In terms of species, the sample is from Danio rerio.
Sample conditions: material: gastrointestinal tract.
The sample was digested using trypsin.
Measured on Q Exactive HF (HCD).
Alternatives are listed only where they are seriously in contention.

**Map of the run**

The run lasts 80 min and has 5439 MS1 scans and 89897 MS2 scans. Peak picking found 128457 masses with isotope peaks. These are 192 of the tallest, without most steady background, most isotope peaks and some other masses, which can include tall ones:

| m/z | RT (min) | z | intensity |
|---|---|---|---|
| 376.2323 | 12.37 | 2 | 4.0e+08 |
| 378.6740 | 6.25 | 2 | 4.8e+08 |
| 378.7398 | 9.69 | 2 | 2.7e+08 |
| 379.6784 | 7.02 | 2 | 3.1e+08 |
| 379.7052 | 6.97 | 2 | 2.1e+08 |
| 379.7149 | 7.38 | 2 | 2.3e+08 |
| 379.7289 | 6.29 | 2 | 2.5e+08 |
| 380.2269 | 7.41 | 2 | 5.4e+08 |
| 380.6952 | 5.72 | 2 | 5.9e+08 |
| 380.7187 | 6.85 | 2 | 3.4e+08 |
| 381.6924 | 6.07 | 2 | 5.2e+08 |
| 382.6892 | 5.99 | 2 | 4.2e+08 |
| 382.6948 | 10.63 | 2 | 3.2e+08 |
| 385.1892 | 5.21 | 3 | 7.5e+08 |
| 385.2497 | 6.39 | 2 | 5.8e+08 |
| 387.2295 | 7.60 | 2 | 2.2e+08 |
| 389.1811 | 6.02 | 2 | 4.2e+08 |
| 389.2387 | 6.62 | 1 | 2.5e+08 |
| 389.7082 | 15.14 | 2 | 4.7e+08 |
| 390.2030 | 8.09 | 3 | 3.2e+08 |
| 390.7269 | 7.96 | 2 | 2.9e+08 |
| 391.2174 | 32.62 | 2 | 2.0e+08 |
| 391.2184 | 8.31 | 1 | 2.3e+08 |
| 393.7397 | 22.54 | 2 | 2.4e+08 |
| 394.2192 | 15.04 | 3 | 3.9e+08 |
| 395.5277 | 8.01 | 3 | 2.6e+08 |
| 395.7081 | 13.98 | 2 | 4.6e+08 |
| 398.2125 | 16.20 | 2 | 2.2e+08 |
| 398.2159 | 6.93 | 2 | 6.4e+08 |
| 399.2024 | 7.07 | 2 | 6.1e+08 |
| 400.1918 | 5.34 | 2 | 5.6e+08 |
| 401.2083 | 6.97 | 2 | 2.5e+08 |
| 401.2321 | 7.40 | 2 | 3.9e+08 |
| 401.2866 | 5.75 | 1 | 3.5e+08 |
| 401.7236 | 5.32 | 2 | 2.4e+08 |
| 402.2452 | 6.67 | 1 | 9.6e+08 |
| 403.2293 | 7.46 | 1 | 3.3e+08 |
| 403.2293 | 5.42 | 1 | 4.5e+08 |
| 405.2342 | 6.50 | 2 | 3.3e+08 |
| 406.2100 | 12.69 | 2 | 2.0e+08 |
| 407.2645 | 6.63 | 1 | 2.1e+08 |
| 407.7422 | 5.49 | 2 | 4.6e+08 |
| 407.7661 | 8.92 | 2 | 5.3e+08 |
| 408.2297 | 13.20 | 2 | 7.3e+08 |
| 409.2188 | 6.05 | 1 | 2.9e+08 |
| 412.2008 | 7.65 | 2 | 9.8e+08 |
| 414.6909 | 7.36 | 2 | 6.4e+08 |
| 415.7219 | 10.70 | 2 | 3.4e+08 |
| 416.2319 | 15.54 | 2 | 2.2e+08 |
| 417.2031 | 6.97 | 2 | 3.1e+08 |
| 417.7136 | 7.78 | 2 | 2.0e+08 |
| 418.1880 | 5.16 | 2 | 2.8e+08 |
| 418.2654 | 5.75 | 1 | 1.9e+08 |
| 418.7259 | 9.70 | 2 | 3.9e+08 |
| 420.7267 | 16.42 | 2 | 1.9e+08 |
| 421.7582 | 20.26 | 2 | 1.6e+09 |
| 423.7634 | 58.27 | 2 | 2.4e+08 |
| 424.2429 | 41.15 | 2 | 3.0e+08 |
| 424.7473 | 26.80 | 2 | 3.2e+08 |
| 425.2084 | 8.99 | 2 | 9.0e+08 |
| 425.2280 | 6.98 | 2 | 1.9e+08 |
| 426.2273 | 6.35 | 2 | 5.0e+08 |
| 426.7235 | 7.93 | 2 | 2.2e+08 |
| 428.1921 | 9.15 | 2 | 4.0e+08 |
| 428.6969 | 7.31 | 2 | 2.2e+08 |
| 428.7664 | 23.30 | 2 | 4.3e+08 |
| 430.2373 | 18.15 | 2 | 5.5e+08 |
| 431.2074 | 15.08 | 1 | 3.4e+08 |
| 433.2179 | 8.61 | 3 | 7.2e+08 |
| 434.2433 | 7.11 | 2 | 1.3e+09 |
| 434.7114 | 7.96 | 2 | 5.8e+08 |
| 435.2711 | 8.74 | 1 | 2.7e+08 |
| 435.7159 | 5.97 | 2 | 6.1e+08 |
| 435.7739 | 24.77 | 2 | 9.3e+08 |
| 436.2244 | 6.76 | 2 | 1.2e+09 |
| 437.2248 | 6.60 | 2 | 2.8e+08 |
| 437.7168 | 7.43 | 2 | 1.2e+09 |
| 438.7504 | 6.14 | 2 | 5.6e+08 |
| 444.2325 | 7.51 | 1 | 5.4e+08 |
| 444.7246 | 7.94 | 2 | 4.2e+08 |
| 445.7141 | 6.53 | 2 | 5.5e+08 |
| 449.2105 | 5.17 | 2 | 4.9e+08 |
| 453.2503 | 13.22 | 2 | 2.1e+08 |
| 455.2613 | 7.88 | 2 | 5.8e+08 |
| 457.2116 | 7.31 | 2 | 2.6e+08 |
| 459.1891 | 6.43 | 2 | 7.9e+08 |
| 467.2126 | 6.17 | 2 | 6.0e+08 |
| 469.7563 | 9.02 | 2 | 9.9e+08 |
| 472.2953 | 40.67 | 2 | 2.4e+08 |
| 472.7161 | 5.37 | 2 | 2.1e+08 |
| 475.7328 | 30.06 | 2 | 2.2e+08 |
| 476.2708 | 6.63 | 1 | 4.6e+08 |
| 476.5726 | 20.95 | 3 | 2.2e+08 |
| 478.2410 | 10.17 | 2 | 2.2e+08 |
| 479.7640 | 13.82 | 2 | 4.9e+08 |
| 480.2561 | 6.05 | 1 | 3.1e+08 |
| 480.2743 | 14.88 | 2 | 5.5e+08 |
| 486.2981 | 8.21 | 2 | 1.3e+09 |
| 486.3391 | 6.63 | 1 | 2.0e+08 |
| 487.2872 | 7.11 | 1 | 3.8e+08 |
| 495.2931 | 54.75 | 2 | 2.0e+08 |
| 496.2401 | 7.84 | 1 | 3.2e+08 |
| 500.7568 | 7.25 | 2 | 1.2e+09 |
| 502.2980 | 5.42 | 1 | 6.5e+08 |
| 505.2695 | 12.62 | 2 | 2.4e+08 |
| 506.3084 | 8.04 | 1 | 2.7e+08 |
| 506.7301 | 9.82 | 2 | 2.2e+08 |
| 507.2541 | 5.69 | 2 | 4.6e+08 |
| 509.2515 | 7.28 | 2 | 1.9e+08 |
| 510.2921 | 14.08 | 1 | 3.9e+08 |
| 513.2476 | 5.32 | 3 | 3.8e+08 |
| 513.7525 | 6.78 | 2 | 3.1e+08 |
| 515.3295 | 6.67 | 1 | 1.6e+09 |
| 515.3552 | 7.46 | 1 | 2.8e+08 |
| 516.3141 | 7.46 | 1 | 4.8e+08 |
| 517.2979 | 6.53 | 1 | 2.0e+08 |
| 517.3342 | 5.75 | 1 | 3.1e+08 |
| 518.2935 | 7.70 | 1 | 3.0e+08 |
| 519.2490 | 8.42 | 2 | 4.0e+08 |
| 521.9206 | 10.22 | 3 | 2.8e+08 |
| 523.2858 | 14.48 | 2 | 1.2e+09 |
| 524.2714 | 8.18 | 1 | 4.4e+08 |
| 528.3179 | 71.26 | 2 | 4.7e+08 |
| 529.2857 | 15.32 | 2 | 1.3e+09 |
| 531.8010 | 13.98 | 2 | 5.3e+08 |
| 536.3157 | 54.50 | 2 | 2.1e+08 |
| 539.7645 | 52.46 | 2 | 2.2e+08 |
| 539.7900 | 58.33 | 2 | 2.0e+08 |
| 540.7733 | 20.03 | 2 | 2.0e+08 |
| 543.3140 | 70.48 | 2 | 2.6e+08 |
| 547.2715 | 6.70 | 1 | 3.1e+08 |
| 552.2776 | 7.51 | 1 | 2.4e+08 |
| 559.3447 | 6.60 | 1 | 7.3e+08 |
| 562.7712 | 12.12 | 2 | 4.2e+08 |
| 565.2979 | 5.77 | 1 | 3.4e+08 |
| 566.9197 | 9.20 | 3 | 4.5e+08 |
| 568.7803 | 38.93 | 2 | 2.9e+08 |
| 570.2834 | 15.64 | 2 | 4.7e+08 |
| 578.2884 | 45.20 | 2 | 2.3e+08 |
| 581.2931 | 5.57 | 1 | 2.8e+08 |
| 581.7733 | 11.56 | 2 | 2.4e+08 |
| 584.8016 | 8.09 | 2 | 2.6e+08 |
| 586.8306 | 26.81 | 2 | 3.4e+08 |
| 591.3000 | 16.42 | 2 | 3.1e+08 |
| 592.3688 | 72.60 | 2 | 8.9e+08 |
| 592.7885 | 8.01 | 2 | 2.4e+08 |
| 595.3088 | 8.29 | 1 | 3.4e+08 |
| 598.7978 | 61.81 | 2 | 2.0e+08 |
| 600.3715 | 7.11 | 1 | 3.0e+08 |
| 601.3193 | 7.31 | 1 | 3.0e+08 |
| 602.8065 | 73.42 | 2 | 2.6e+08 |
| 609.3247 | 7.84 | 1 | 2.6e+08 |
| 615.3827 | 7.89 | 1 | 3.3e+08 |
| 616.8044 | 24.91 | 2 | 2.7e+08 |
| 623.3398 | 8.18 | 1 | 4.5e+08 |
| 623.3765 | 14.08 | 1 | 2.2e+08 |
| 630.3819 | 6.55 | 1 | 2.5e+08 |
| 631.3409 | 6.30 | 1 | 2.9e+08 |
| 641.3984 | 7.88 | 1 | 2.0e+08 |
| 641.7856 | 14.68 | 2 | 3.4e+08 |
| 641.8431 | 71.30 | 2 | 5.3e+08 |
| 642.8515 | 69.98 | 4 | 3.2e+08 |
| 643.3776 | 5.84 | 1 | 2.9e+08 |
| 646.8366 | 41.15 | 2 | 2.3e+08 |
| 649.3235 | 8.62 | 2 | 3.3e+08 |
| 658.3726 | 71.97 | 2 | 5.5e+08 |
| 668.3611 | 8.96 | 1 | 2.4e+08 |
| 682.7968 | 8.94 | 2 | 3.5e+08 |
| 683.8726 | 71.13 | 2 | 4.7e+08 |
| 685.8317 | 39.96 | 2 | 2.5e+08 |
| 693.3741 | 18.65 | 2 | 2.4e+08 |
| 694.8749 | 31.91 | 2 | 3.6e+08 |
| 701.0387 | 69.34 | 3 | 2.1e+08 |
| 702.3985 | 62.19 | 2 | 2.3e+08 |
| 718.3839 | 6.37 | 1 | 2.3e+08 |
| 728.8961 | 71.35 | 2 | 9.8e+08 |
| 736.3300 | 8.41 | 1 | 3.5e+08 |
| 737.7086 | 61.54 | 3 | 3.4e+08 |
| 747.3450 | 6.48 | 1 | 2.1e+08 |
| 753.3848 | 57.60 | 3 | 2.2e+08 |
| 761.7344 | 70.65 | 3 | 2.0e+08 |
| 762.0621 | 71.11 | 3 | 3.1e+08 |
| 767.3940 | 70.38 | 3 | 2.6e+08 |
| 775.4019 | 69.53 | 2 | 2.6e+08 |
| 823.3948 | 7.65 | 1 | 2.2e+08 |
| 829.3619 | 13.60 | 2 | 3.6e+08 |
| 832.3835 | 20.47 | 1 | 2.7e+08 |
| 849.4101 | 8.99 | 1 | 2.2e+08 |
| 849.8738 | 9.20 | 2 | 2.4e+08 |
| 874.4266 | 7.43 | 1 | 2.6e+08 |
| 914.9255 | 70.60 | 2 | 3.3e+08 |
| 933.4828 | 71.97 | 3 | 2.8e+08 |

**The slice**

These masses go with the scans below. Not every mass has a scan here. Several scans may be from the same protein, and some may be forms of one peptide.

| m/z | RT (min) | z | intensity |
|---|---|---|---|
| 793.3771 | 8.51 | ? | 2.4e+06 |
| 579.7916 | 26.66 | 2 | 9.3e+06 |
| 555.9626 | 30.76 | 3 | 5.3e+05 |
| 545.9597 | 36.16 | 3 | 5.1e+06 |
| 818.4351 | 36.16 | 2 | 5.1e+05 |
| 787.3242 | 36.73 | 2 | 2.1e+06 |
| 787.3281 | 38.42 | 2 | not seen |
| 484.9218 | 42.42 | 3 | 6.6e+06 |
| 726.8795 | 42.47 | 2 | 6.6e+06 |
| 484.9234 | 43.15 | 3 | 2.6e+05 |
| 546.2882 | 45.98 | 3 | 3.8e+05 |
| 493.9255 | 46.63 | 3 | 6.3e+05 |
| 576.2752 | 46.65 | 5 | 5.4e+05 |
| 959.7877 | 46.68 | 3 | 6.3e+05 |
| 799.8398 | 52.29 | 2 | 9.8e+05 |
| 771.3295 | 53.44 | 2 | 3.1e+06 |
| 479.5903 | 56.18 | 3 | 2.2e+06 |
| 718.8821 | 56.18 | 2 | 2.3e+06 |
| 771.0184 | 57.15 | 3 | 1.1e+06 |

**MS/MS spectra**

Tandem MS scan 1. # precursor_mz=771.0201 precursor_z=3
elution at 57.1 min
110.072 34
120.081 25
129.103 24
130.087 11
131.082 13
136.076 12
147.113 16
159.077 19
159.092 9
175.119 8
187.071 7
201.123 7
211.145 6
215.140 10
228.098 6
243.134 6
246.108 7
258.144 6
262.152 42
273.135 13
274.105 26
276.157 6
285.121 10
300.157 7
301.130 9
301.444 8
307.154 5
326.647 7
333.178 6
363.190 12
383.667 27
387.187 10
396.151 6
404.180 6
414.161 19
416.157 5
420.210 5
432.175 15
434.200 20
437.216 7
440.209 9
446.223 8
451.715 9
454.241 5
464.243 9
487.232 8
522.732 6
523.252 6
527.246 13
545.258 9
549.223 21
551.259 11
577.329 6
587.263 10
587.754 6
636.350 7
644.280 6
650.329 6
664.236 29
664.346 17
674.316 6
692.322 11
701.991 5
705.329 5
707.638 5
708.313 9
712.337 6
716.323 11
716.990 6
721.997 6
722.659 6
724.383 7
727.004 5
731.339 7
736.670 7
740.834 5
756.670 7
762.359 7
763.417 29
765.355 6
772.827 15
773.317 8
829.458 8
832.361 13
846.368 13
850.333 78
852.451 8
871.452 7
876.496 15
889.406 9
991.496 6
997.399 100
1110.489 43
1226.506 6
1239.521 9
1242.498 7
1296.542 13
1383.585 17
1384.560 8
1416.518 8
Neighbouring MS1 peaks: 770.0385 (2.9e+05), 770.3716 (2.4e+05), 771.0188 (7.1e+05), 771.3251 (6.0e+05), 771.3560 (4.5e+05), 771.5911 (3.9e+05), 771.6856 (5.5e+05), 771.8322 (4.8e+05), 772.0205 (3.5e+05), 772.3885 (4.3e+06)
Putative peptide: IALDDNKSASGELFWDDGDSR, probability 0.99
Peak labels: 120.081 (F immonium), 159.092 (W immonium), 175.119 (y1), 228.098 (SAS-H2O internal), 246.108 (SAS internal), 262.152 (y2), 274.105 (SGE internal), 300.157 (ALD internal), 387.187 (SGEL internal), 420.210 (b8-H2O++), 434.200 (y4), 549.223 (y5), 765.355 (prec-NH3+++), 850.333 (y7), 997.399 (y8), 1110.489 (y9), 1239.521 (y10), 1296.542 (y11), 1383.585 (y12)

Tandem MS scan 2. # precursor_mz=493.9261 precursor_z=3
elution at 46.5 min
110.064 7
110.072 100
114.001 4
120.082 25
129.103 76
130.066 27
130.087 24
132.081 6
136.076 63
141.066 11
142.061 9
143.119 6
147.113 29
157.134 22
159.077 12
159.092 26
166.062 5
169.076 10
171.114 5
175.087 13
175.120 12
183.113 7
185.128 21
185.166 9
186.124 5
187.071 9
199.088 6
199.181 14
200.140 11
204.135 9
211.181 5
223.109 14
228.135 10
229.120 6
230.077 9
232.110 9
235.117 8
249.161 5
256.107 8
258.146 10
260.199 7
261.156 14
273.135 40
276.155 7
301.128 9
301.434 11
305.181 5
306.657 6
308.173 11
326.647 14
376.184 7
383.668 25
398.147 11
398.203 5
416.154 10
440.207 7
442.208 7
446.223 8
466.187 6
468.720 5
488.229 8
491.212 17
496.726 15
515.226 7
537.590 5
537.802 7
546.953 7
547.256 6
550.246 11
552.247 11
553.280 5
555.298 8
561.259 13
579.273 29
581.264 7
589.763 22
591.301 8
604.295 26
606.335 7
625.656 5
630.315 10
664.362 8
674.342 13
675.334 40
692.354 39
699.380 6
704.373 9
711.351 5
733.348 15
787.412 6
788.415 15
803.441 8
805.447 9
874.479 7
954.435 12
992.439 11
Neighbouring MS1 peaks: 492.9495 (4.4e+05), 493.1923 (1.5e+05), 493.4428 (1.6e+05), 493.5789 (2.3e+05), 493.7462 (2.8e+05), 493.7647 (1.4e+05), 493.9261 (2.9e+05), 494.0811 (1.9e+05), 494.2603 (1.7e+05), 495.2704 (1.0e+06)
Putative peptide: [Carbamyl]-HPMGLIIALDDNK, probability 0.50
Peak labels: 110.072 (H immonium), 129.103 (y1-H2O), 130.087 (y1-NH3), 147.113 (y1), 261.156 (y2), 376.184 (y3), 466.187 (b4), 491.212 (y4), 561.259 (b5-H2O), 579.273 (b5), 604.295 (y5), 664.362 (a6), 674.342 (b6-H2O), 675.334 (y6), 692.354 (b6), 788.415 (y7), 805.447 (b7)

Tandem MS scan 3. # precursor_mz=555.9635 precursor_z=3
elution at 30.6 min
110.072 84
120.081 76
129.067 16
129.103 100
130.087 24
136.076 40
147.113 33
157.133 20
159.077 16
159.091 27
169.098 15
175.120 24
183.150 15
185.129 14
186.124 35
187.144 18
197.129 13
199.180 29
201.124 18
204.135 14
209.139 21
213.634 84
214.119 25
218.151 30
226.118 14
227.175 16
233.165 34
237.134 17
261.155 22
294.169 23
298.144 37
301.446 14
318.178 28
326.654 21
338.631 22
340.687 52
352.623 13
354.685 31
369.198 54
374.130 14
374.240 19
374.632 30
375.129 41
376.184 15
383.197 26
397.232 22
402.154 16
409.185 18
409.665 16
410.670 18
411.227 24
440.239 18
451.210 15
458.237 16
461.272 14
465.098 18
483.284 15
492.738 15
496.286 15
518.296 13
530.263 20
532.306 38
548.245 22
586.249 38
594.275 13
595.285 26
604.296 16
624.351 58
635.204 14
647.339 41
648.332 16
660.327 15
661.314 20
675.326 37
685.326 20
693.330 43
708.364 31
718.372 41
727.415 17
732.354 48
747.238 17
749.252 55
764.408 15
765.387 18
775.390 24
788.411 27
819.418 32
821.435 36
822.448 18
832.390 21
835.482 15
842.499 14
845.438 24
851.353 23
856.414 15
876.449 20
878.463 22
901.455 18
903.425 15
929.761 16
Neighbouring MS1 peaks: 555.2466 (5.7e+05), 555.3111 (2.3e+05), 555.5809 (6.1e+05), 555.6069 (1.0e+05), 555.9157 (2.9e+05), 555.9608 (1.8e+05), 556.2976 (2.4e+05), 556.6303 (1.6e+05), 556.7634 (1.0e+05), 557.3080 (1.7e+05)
Putative peptide: RHPM[Oxidation]GLIIALD[Carbamidomethyl]DNK, probability 0.60
Peak labels: 110.072 (H immonium), 129.103 (y1-H2O), 130.087 (y1-NH3), 147.113 (y1), 261.155 (y2), 294.169 (b2), 298.144 (b5++), 354.685 (b6++), 376.184 (y3), 411.227 (b7++), 595.285 (b5), 661.314 (y5), 708.364 (b6), 732.354 (y6), 845.438 (y7)

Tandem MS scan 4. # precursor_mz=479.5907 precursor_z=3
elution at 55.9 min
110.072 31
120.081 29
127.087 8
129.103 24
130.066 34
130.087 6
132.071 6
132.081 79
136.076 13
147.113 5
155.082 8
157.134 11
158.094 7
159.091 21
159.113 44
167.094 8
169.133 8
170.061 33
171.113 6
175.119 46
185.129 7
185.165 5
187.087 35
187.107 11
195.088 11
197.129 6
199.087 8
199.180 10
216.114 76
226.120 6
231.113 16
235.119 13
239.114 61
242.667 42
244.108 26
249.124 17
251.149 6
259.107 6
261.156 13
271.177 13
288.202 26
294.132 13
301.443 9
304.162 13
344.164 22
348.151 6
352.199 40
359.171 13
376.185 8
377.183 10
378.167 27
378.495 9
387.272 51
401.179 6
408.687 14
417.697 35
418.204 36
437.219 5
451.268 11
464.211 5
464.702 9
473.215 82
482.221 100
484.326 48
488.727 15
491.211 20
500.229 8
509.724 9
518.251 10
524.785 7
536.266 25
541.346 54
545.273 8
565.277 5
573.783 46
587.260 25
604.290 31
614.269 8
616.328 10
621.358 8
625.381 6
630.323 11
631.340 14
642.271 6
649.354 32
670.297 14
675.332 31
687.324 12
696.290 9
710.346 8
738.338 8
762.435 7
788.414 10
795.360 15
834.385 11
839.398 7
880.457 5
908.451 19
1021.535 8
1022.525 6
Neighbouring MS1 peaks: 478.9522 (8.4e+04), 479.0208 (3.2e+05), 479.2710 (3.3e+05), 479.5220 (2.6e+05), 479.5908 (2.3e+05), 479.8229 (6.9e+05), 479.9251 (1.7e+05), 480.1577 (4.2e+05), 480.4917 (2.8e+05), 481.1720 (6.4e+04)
Putative peptide: HPMGLIIALDDNK, probability 0.99
Peak labels: 110.072 (H immonium), 129.103 (y1-H2O), 130.087 (y1-NH3), 147.113 (y1), 235.119 (b2), 261.156 (y2), 348.151 (b3-H2O), 376.185 (y3), 491.211 (y4), 518.251 (b5-H2O), 536.266 (b5), 587.260 (y5-NH3), 604.290 (y5), 621.358 (a6), 631.340 (b6-H2O), 649.354 (b6), 675.332 (y6), 762.435 (b7), 788.414 (y7)
Probable second peptide in the scan: THIVGSDEHLGILGPVIR (4+), giving 175.119 (y1), 239.114 (b2), 288.202 (y2), 352.199 (b3), 387.272 (y3), 451.268 (b4), 484.326 (y4), 541.346 (y5), 710.346 (b7)

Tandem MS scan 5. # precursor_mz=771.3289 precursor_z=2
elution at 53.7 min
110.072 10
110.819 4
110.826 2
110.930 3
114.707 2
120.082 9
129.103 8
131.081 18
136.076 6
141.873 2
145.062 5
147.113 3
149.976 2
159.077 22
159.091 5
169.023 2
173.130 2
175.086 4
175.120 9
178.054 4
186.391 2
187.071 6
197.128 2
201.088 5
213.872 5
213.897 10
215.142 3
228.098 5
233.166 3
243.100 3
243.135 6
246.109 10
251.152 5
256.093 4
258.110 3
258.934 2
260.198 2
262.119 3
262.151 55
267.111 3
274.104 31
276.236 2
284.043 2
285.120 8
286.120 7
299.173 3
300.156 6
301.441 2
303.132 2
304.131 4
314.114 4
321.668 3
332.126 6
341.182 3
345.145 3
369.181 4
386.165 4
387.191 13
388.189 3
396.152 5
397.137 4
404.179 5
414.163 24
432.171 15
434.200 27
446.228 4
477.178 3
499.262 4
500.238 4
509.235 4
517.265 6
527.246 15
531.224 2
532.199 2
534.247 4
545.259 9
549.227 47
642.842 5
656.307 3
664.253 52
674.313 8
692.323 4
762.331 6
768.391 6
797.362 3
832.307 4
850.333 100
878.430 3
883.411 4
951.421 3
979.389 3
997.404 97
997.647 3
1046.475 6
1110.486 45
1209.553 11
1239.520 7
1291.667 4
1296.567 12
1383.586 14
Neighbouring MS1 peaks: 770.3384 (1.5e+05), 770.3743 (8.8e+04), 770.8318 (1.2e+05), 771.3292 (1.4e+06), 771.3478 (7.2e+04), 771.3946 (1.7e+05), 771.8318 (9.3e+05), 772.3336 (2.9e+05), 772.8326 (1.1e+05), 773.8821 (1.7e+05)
Against scan 1, this peptide measures about 769.40 Da lighter. Shared peaks include that scan's y4, y5, y7, y8, y9, y10, y11 and y12.
Putative peptide: SASGELFWDDGDSR, probability 0.99
Peak labels: 120.082 (F immonium), 131.081 (a2), 145.062 (SG internal), 159.077 (b2), 159.091 (W immonium), 175.120 (y1), 187.071 (GE internal), 215.142 (EL-CO internal), 228.098 (b3-H2O), 243.135 (EL internal), 246.109 (b3), 256.093 (SGE-H2O internal), 262.151 (y2), 274.104 (SGE internal), 285.120 (b4-H2O), 300.156 (GEL internal), 303.132 (b4), 387.191 (SGEL internal), 404.179 (a5), 414.163 (b5-H2O), 432.171 (b5), 434.200 (y4), 517.265 (a6), 527.246 (b6-H2O), 531.224 (y5-H2O), 532.199 (y5-NH3), 545.259 (b6), 549.227 (y5), 664.253 (y6), 674.313 (b7-H2O), 692.323 (b7), 762.331 (prec-H2O++), 850.333 (y7), 979.389 (y8-H2O), 997.404 (y8), 1110.486 (y9), 1239.520 (y10), 1296.567 (y11), 1383.586 (y12)

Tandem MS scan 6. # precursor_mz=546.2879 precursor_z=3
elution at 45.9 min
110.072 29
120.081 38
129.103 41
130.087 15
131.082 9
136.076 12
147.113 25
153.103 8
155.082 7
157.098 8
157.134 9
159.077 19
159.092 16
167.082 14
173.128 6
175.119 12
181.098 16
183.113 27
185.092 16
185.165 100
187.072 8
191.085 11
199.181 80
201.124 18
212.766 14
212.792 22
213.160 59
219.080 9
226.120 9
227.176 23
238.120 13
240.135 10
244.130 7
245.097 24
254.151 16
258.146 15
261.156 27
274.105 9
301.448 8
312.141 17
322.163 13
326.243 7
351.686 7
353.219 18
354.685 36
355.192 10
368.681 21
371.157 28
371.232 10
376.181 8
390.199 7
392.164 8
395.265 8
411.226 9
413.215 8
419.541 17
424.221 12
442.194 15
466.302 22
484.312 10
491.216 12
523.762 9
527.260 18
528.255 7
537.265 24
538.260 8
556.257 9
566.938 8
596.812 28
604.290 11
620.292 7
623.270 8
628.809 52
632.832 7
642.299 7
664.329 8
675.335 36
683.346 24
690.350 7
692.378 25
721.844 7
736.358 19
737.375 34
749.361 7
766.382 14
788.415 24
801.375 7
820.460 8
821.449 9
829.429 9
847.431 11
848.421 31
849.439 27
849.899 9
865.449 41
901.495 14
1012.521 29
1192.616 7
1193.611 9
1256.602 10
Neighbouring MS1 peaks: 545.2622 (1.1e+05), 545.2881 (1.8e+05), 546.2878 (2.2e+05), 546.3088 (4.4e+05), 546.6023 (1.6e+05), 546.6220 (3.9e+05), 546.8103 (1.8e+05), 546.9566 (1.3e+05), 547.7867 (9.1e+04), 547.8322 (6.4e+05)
Against scan 4, the neutral mass is about 200.09 Da heavier. The peaks in common include scan 4's y1, y2, y3, y4, y5, y6 and y7. Moved by the same mass: scan 4's b5 to 736.358 (b6 here), b6 to 849.439 (b7 here).
Putative peptide: [Formyl]-RHPM[Oxidation]GLIIALDDNK, probability 0.80
Peak labels: 110.072 (H immonium), 129.103 (y1-H2O), 130.087 (y1-NH3), 131.082 (y2++), 147.113 (y1), 244.130 (y2-NH3), 261.156 (y2), 312.141 (b5++), 322.163 (b2), 368.681 (b6++), 376.181 (y3), 491.216 (y4), 604.290 (y5), 623.270 (b5), 675.335 (y6), 736.358 (b6), 737.375 (b13-NH3++), 788.415 (y7), 821.449 (a7), 849.439 (b7), 901.495 (y8)

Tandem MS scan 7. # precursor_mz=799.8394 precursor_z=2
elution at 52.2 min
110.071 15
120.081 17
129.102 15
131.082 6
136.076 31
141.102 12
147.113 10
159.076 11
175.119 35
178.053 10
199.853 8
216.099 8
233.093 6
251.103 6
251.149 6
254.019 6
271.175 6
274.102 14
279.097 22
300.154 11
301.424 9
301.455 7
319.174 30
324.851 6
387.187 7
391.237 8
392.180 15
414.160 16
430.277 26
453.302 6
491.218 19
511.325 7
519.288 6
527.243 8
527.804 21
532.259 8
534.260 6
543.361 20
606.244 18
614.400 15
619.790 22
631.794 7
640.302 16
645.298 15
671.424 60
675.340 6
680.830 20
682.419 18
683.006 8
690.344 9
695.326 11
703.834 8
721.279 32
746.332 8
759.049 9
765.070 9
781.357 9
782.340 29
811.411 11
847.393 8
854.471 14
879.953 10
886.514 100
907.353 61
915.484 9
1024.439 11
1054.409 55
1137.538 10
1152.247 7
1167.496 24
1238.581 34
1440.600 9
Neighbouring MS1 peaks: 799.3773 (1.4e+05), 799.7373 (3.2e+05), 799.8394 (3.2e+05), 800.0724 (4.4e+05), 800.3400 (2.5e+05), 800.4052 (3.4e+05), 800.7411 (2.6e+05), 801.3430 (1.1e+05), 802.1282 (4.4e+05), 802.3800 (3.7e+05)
Putative peptide: SASGELFWDDGD[Carbamidomethyl]SR, probability 0.40
Peak labels: 120.081 (F immonium), 131.082 (a2), 159.076 (b2), 175.119 (y1), 216.099 (ASG internal), 274.102 (SGE internal), 300.154 (GEL internal), 387.187 (SGEL internal), 414.160 (b5-H2O), 491.218 (y4), 527.243 (b6-H2O), 606.244 (y5), 721.279 (y6), 907.353 (y7), 1054.409 (y8), 1167.496 (y9), 1440.600 (y12)

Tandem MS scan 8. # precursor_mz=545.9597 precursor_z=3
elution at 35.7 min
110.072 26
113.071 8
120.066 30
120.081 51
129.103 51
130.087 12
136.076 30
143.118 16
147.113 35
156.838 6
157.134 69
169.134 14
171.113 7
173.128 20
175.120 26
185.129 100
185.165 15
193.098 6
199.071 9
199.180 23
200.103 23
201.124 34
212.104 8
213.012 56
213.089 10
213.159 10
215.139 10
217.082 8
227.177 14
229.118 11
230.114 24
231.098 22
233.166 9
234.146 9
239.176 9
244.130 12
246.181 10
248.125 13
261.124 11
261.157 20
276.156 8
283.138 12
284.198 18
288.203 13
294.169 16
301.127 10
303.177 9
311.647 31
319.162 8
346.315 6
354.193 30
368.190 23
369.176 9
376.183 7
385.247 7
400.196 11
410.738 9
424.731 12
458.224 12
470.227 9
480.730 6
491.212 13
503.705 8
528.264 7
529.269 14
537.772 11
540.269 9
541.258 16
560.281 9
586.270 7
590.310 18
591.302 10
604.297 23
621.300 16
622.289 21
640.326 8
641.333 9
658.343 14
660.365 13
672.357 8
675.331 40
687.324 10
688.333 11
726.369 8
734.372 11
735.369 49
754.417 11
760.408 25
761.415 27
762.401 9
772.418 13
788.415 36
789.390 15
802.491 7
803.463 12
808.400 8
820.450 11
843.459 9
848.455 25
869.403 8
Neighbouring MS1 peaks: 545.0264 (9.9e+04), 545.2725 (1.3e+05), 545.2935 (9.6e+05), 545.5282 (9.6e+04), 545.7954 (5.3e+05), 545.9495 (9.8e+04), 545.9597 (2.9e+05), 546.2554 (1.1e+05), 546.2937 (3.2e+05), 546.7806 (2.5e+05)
Putative peptide: [Carbamyl]-RHPMGLIIALDDNK, probability 0.30
Peak labels: 110.072 (H immonium), 129.103 (y1-H2O), 130.087 (y1-NH3), 147.113 (y1), 244.130 (y2-NH3), 261.157 (y2), 283.138 (b4++), 284.198 (GLI internal), 311.647 (b5++), 319.162 (b2-H2O), 368.190 (b6++), 376.183 (y3), 424.731 (b7++), 491.212 (y4), 604.297 (y5), 622.289 (b5), 675.331 (y6), 735.369 (b6), 788.415 (y7), 848.455 (b7)

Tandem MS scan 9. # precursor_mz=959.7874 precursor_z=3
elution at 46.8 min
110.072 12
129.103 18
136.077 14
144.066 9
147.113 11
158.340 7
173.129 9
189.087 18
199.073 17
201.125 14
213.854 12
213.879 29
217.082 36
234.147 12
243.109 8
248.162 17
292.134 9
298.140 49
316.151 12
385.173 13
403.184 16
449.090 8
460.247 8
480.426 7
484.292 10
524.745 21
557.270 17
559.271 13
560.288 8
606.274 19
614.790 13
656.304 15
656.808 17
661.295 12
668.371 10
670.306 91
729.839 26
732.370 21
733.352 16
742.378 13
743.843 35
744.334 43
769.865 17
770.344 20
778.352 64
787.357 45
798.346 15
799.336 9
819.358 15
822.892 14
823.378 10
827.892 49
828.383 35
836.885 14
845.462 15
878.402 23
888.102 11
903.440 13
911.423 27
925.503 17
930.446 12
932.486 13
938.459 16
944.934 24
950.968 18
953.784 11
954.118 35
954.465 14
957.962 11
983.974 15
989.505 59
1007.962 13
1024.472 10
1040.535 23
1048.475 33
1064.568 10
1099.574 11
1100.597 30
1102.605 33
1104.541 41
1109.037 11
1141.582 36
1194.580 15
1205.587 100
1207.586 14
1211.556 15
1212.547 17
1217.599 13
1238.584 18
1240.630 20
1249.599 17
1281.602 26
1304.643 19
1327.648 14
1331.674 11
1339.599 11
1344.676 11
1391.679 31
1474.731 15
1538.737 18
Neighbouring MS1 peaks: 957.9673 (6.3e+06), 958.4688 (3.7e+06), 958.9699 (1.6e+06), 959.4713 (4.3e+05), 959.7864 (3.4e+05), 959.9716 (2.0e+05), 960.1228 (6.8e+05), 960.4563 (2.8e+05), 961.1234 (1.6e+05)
Putative peptide: DTVSSGNHIHYQFSVTDGSLTM[Oxidation]HVTK, probability 0.99
Peak labels: 110.072 (H immonium), 129.103 (y1-H2O), 136.077 (Y immonium), 147.113 (y1), 173.129 (TV-CO internal), 189.087 (a2), 199.073 (b2-H2O), 201.125 (TV internal), 217.082 (b2), 248.162 (y2), 298.140 (b3-H2O), 316.151 (b3), 385.173 (b4-H2O), 403.184 (b4), 484.292 (y4), 524.745 (b10++), 606.274 (b11++), 661.295 (b12-H2O++), 668.371 (y6-CH4SO), 670.306 (b12++), 732.370 (y6), 743.843 (b13++), 769.865 (y14++), 770.344 (a8), 778.352 (b14-H2O++), 787.357 (b14++), 798.346 (b8), 827.892 (b15-H2O++), 828.383 (b15-NH3++), 836.885 (b15++), 845.462 (y7), 878.402 (b16-H2O++), 911.423 (b9), 932.486 (y8), 938.459 (prec-CH4SO+++), 944.934 (b17++), 953.784 (prec-H2O+++), 954.118 (prec-NH3+++), 983.974 (y17++), 989.505 (y9), 1007.962 (b19-H2O++), 1040.535 (y10-CH4SO), 1048.475 (b10), 1104.541 (y10), 1109.037 (y19++), 1141.582 (y11-CH4SO), 1194.580 (y21++), 1205.587 (y11), 1211.556 (b11), 1281.602 (y23++), 1304.643 (y12), 1339.599 (b12), 1391.679 (y13), 1538.737 (y14)

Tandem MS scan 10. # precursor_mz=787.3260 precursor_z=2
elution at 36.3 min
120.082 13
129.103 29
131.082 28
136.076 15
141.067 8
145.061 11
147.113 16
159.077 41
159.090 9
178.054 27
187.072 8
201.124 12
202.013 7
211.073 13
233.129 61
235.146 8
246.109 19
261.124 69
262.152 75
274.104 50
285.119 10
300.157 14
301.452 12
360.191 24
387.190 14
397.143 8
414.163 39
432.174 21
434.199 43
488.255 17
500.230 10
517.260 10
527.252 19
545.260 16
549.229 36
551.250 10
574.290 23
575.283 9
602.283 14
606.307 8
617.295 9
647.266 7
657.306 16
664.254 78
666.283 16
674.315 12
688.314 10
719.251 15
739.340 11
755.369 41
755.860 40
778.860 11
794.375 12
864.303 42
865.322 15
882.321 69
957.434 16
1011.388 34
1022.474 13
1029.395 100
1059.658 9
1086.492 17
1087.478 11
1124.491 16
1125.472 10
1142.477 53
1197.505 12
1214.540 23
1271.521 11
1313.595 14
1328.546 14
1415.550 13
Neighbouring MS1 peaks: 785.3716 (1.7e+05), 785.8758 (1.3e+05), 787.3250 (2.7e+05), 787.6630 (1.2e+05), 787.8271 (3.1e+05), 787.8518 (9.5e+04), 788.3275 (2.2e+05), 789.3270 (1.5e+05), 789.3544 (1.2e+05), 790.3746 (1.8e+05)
Against scan 5, this peptide measures about 31.99 Da heavier. The peaks in common include scan 5's b2, b3, b5, b6, y2, y4, y5 and y6. Moved by the same mass: that scan's y7 to 882.321, y8 to 1029.395, y9 to 1142.477, y10 to 1271.521, y11 to 1328.546.
Putative peptide: SASGELFW[Dioxidation]DDGDSR, probability 0.90
Peak labels: 120.082 (F immonium), 131.082 (a2), 141.067 (b2-H2O), 145.061 (SG internal), 159.077 (b2), 159.090 (W immonium), 187.072 (GE internal), 246.109 (b3), 262.152 (y2), 274.104 (SGE internal), 285.119 (b4-H2O), 300.157 (GEL internal), 387.190 (SGEL internal), 414.163 (b5-H2O), 432.174 (b5), 434.199 (y4), 517.260 (a6), 527.252 (b6-H2O), 545.260 (b6), 549.229 (y5), 664.254 (y6), 674.315 (b7-H2O), 882.321 (y7), 1011.388 (y8-H2O), 1029.395 (y8), 1142.477 (y9), 1271.521 (y10), 1328.546 (y11)

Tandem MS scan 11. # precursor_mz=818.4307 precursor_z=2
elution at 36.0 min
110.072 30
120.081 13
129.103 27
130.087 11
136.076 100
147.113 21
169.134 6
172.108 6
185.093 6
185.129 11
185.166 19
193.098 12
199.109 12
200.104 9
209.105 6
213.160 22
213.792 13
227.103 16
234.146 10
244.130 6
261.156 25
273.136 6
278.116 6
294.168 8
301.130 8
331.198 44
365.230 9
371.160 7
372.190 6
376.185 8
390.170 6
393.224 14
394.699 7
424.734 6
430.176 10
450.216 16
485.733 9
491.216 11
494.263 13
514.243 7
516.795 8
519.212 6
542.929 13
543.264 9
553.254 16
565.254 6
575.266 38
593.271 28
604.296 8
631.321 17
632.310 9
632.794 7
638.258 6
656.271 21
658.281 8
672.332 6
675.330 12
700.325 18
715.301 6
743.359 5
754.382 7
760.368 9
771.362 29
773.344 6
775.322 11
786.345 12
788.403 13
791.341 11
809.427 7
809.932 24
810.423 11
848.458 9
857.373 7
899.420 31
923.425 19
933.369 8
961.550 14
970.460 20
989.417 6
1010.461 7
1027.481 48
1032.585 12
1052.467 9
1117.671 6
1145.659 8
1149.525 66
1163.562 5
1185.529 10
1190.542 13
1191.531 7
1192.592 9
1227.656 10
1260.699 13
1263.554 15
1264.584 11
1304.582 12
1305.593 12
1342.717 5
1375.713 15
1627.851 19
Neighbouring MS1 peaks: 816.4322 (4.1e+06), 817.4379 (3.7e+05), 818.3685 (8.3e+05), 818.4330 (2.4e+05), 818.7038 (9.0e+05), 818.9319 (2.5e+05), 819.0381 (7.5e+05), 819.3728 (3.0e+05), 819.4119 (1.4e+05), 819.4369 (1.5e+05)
Putative peptide: none found

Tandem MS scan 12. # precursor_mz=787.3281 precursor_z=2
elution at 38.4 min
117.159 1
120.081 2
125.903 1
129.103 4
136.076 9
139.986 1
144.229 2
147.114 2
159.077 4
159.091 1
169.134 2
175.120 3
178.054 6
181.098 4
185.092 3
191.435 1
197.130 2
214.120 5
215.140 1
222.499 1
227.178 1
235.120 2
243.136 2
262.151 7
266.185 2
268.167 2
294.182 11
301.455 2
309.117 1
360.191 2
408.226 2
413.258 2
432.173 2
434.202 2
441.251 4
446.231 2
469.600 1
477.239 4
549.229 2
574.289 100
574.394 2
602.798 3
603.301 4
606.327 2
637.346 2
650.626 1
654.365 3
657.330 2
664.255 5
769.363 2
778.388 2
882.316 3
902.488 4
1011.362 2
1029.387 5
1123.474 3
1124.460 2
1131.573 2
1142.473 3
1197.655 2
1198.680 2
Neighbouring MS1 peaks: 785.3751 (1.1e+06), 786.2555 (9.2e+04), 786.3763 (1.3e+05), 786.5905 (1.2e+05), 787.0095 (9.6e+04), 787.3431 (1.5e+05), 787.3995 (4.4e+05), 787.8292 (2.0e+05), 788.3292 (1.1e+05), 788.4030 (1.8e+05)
Same precursor as scan 10, but 2 min later. Recurring here: that scan's b5, y2, y4, y5, y6, y7, y8 and y9.
Putative peptide: SASGELFW[Dioxidation]DDGDSR, probability 0.90
Peak labels: 120.081 (F immonium), 159.077 (b2), 159.091 (W immonium), 175.120 (y1), 262.151 (y2), 432.173 (b5), 434.202 (y4), 549.229 (y5), 664.255 (y6), 882.316 (y7), 1029.387 (y8), 1124.460 (y9-H2O), 1142.473 (y9)

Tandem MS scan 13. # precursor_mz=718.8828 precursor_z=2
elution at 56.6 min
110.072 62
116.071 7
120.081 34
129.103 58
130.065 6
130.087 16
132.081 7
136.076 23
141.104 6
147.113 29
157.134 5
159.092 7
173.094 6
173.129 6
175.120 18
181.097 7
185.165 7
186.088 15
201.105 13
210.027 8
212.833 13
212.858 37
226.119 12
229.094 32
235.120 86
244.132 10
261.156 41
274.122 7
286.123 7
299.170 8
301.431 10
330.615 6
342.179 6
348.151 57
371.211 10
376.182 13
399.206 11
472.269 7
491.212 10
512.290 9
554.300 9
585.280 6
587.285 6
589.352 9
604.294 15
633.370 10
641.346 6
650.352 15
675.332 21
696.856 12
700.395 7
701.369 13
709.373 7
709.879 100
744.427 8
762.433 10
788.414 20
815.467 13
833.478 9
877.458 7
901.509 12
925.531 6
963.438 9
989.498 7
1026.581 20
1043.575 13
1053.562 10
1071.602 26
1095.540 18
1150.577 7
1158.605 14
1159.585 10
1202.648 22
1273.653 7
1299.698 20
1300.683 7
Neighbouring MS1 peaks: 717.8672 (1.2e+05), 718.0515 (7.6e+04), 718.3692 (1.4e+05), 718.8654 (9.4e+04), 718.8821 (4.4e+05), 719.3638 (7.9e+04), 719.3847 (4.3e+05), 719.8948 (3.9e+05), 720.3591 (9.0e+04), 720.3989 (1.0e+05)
The same neutral mass as scan 4, at another charge. Shared peaks include that scan's b7, y1, y2, y3, y4, y5, y6 and y7.
Putative peptide: HPMGLIIALDDNK, probability 0.99
Peak labels: 110.072 (H immonium), 129.103 (y1-H2O), 130.087 (y1-NH3), 147.113 (y1), 235.120 (b2), 244.132 (y2-NH3), 261.156 (y2), 286.123 (PMG internal), 348.151 (b3-H2O), 376.182 (y3), 399.206 (PMGL internal), 491.212 (y4), 512.290 (PMGLI internal), 604.294 (y5), 641.346 (y12-H2O++), 650.352 (y12++), 675.332 (y6), 709.879 (prec-H2O++), 744.427 (b7-H2O), 762.433 (b7), 788.414 (y7), 815.467 (b8-H2O), 833.478 (b8), 901.509 (y8), 1043.575 (b10-H2O), 1071.602 (y10), 1158.605 (b11-H2O), 1202.648 (y11), 1299.698 (y12)

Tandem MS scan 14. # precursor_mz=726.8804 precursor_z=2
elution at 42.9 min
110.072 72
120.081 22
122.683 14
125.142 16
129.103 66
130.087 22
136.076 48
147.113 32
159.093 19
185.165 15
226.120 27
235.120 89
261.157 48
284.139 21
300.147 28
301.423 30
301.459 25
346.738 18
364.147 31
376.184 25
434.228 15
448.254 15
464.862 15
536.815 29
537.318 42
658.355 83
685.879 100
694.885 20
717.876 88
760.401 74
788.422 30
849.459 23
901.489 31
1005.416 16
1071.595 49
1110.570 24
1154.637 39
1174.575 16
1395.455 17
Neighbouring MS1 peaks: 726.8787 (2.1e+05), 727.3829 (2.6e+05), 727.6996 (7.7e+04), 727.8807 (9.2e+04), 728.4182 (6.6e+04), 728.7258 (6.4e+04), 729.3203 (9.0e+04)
Against scan 13, this peptide measures about 16.00 Da heavier. Recurring here: scan 13's b2, y1, y2, y3, y7, y8 and y10. Moved by the same mass, divided by the ion's charge: that scan's b8 to 849.459, y12++ to 658.355.
Putative peptide: HPM[Oxidation]GLIIALDDNK, probability 0.99
Peak labels: 110.072 (H immonium), 129.103 (y1-H2O), 130.087 (y1-NH3), 147.113 (y1), 235.120 (b2), 261.157 (y2), 364.147 (b3-H2O), 376.184 (y3), 658.355 (y12++), 694.885 (prec-CH4SO++), 717.876 (prec-H2O++), 788.422 (y7), 849.459 (b8), 901.489 (y8), 1071.595 (y10), 1154.637 (y11-CH4SO), 1174.575 (b11-H2O)

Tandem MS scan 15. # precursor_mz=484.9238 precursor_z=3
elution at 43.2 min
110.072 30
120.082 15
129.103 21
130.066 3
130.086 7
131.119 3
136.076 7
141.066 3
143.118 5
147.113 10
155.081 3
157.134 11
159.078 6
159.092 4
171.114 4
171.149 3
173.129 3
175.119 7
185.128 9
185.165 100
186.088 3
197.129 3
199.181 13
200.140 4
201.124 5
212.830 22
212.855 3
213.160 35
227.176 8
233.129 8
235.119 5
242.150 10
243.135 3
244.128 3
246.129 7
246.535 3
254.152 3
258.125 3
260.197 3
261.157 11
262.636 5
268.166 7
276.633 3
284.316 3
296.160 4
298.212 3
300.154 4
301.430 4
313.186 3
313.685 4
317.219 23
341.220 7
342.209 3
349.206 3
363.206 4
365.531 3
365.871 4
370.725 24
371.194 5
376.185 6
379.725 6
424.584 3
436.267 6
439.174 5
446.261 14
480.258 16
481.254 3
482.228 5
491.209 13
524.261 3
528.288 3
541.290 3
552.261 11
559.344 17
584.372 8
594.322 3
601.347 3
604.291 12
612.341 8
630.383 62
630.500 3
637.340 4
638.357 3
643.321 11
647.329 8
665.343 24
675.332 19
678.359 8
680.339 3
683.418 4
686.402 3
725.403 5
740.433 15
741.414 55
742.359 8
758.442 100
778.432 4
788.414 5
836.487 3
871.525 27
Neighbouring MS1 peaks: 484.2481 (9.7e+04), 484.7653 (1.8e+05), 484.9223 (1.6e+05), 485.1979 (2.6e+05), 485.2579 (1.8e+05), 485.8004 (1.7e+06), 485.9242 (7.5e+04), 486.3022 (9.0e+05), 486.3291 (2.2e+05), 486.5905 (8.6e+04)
The same neutral mass as scan 14, in a different charge state and at about the same time. Shared peaks include that scan's b2, y1, y2, y3 and y7.
Putative peptide: HPM[Oxidation]GLIIALDDNK, probability 0.99
Peak labels: 110.072 (H immonium), 129.103 (y1-H2O), 130.086 (y1-NH3), 147.113 (y1), 235.119 (b2), 244.128 (y2-NH3), 261.157 (y2), 276.633 (b5++), 376.185 (y3), 439.174 (b4), 491.209 (y4), 524.261 (a5), 552.261 (b5), 601.347 (b6-CH4SO), 604.291 (y5), 647.329 (b6-H2O), 665.343 (b6), 675.332 (y6), 778.432 (b7), 788.414 (y7)
Probable second peptide in the scan: VLQALEGLK (2+), giving 213.160 (b2), 260.197 (y2), 317.219 (y3), 341.220 (b3), 446.261 (y4), 559.344 (y5), 630.383 (y6), 758.442 (y7), 871.525 (y8)

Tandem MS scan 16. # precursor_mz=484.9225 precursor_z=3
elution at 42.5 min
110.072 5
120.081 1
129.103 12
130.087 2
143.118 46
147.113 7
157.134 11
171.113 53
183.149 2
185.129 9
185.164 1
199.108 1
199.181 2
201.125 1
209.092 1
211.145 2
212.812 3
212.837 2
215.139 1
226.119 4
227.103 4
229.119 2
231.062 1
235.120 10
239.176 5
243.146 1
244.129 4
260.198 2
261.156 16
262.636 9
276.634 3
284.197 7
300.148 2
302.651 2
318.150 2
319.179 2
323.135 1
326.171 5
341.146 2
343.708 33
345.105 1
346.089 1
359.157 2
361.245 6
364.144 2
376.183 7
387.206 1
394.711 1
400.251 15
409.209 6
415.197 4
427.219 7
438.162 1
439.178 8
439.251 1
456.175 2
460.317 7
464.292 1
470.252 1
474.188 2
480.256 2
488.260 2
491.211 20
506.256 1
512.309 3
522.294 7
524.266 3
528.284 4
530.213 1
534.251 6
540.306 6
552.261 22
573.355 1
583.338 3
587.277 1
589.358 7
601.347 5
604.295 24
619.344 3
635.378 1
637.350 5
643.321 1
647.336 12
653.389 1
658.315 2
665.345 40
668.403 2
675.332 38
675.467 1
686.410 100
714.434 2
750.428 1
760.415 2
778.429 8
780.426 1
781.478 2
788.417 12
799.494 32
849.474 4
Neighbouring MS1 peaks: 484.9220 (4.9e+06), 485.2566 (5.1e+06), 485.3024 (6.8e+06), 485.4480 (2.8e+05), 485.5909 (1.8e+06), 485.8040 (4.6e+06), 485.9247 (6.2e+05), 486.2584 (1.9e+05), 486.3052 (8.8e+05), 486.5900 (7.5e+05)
The same neutral mass as scan 14, at another charge and at about the same time. Recurring here: that scan's b2, b8, y1, y2, y3 and y7.
Putative peptide: HPM[Oxidation]GLIIALDDNK, probability 0.99
Peak labels: 110.072 (H immonium), 129.103 (y1-H2O), 130.087 (y1-NH3), 147.113 (y1), 235.120 (b2), 243.146 (y2-H2O), 244.129 (y2-NH3), 261.156 (y2), 276.634 (b5++), 284.197 (GLI internal), 302.651 (y5++), 318.150 (M[Oxidation]GL internal), 345.105 (DDN internal), 359.157 (y3-NH3), 364.144 (b3-H2O), 376.183 (y3), 394.711 (y7++), 439.178 (b4), 474.188 (y4-NH3), 488.260 (b5-CH4SO), 491.211 (y4), 524.266 (a5), 528.284 (PM[Oxidation]GLI internal), 534.251 (b5-H2O), 552.261 (b5), 601.347 (b6-CH4SO), 604.295 (y5), 637.350 (a6), 647.336 (b6-H2O), 665.345 (b6), 675.332 (y6), 714.434 (b7-CH4SO), 760.415 (b7-H2O), 778.429 (b7), 788.417 (y7), 849.474 (b8)

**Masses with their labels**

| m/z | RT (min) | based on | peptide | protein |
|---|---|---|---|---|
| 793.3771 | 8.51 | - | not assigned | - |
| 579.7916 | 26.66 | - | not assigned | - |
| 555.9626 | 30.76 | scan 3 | RHPM[Oxidation]GLIIALD[Carbamidomethyl]DNK (uncertain) | Sucrase-isomaltase, intestinal (A0AC58HWA7), if the peptide is right |
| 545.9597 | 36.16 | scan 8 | [Carbamyl]-RHPMGLIIALDDNK (only a guess) | Sucrase-isomaltase, intestinal (A0AC58HWA7), if the peptide is right |
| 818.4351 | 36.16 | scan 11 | not assigned | - |
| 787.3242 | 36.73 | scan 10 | SASGELFW[Dioxidation]DDGDSR | Sucrase-isomaltase, intestinal (A0AC58HWA7) |
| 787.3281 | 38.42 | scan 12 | SASGELFW[Dioxidation]DDGDSR | Sucrase-isomaltase, intestinal (A0AC58HWA7) |
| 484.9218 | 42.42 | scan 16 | HPM[Oxidation]GLIIALDDNK | Sucrase-isomaltase, intestinal (A0AC58HWA7) |
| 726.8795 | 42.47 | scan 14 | HPM[Oxidation]GLIIALDDNK | Sucrase-isomaltase, intestinal (A0AC58HWA7) |
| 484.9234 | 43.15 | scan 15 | HPM[Oxidation]GLIIALDDNK | Sucrase-isomaltase, intestinal (A0AC58HWA7) |
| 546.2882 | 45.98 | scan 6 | [Formyl]-RHPM[Oxidation]GLIIALDDNK (uncertain) | Sucrase-isomaltase, intestinal (A0AC58HWA7), if the peptide is right |
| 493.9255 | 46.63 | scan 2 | [Carbamyl]-HPMGLIIALDDNK (only a guess) | Sucrase-isomaltase, intestinal (A0AC58HWA7), if the peptide is right |
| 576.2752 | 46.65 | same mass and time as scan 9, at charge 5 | DTVSSGNHIHYQFSVTDGSLTM[Oxidation]HVTK | Sucrase-isomaltase, intestinal (A0AC58HWA7) |
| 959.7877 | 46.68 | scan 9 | DTVSSGNHIHYQFSVTDGSLTM[Oxidation]HVTK | Sucrase-isomaltase, intestinal (A0AC58HWA7) |
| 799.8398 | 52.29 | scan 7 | SASGELFWDDGD[Carbamidomethyl]SR (only a guess) | Sucrase-isomaltase, intestinal (A0AC58HWA7), if the peptide is right |
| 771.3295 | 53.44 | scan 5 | SASGELFWDDGDSR | Sucrase-isomaltase, intestinal (A0AC58HWA7) |
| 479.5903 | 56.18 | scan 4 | HPMGLIIALDDNK | Sucrase-isomaltase, intestinal (A0AC58HWA7) |
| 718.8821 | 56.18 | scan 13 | HPMGLIIALDDNK | Sucrase-isomaltase, intestinal (A0AC58HWA7) |
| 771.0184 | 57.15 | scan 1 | IALDDNKSASGELFWDDGDSR | Sucrase-isomaltase, intestinal (A0AC58HWA7) |

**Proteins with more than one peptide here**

- Scans 1, 4, 5, 9, 10, 12, 13, 14, 15 and 16: 4 peptides of Sucrase-isomaltase, intestinal (si, A0AC58HWA7). These scans cover residues 799-851 of its 1809 residues. Scans 2, 3, 6, 7 and 8 may belong here too.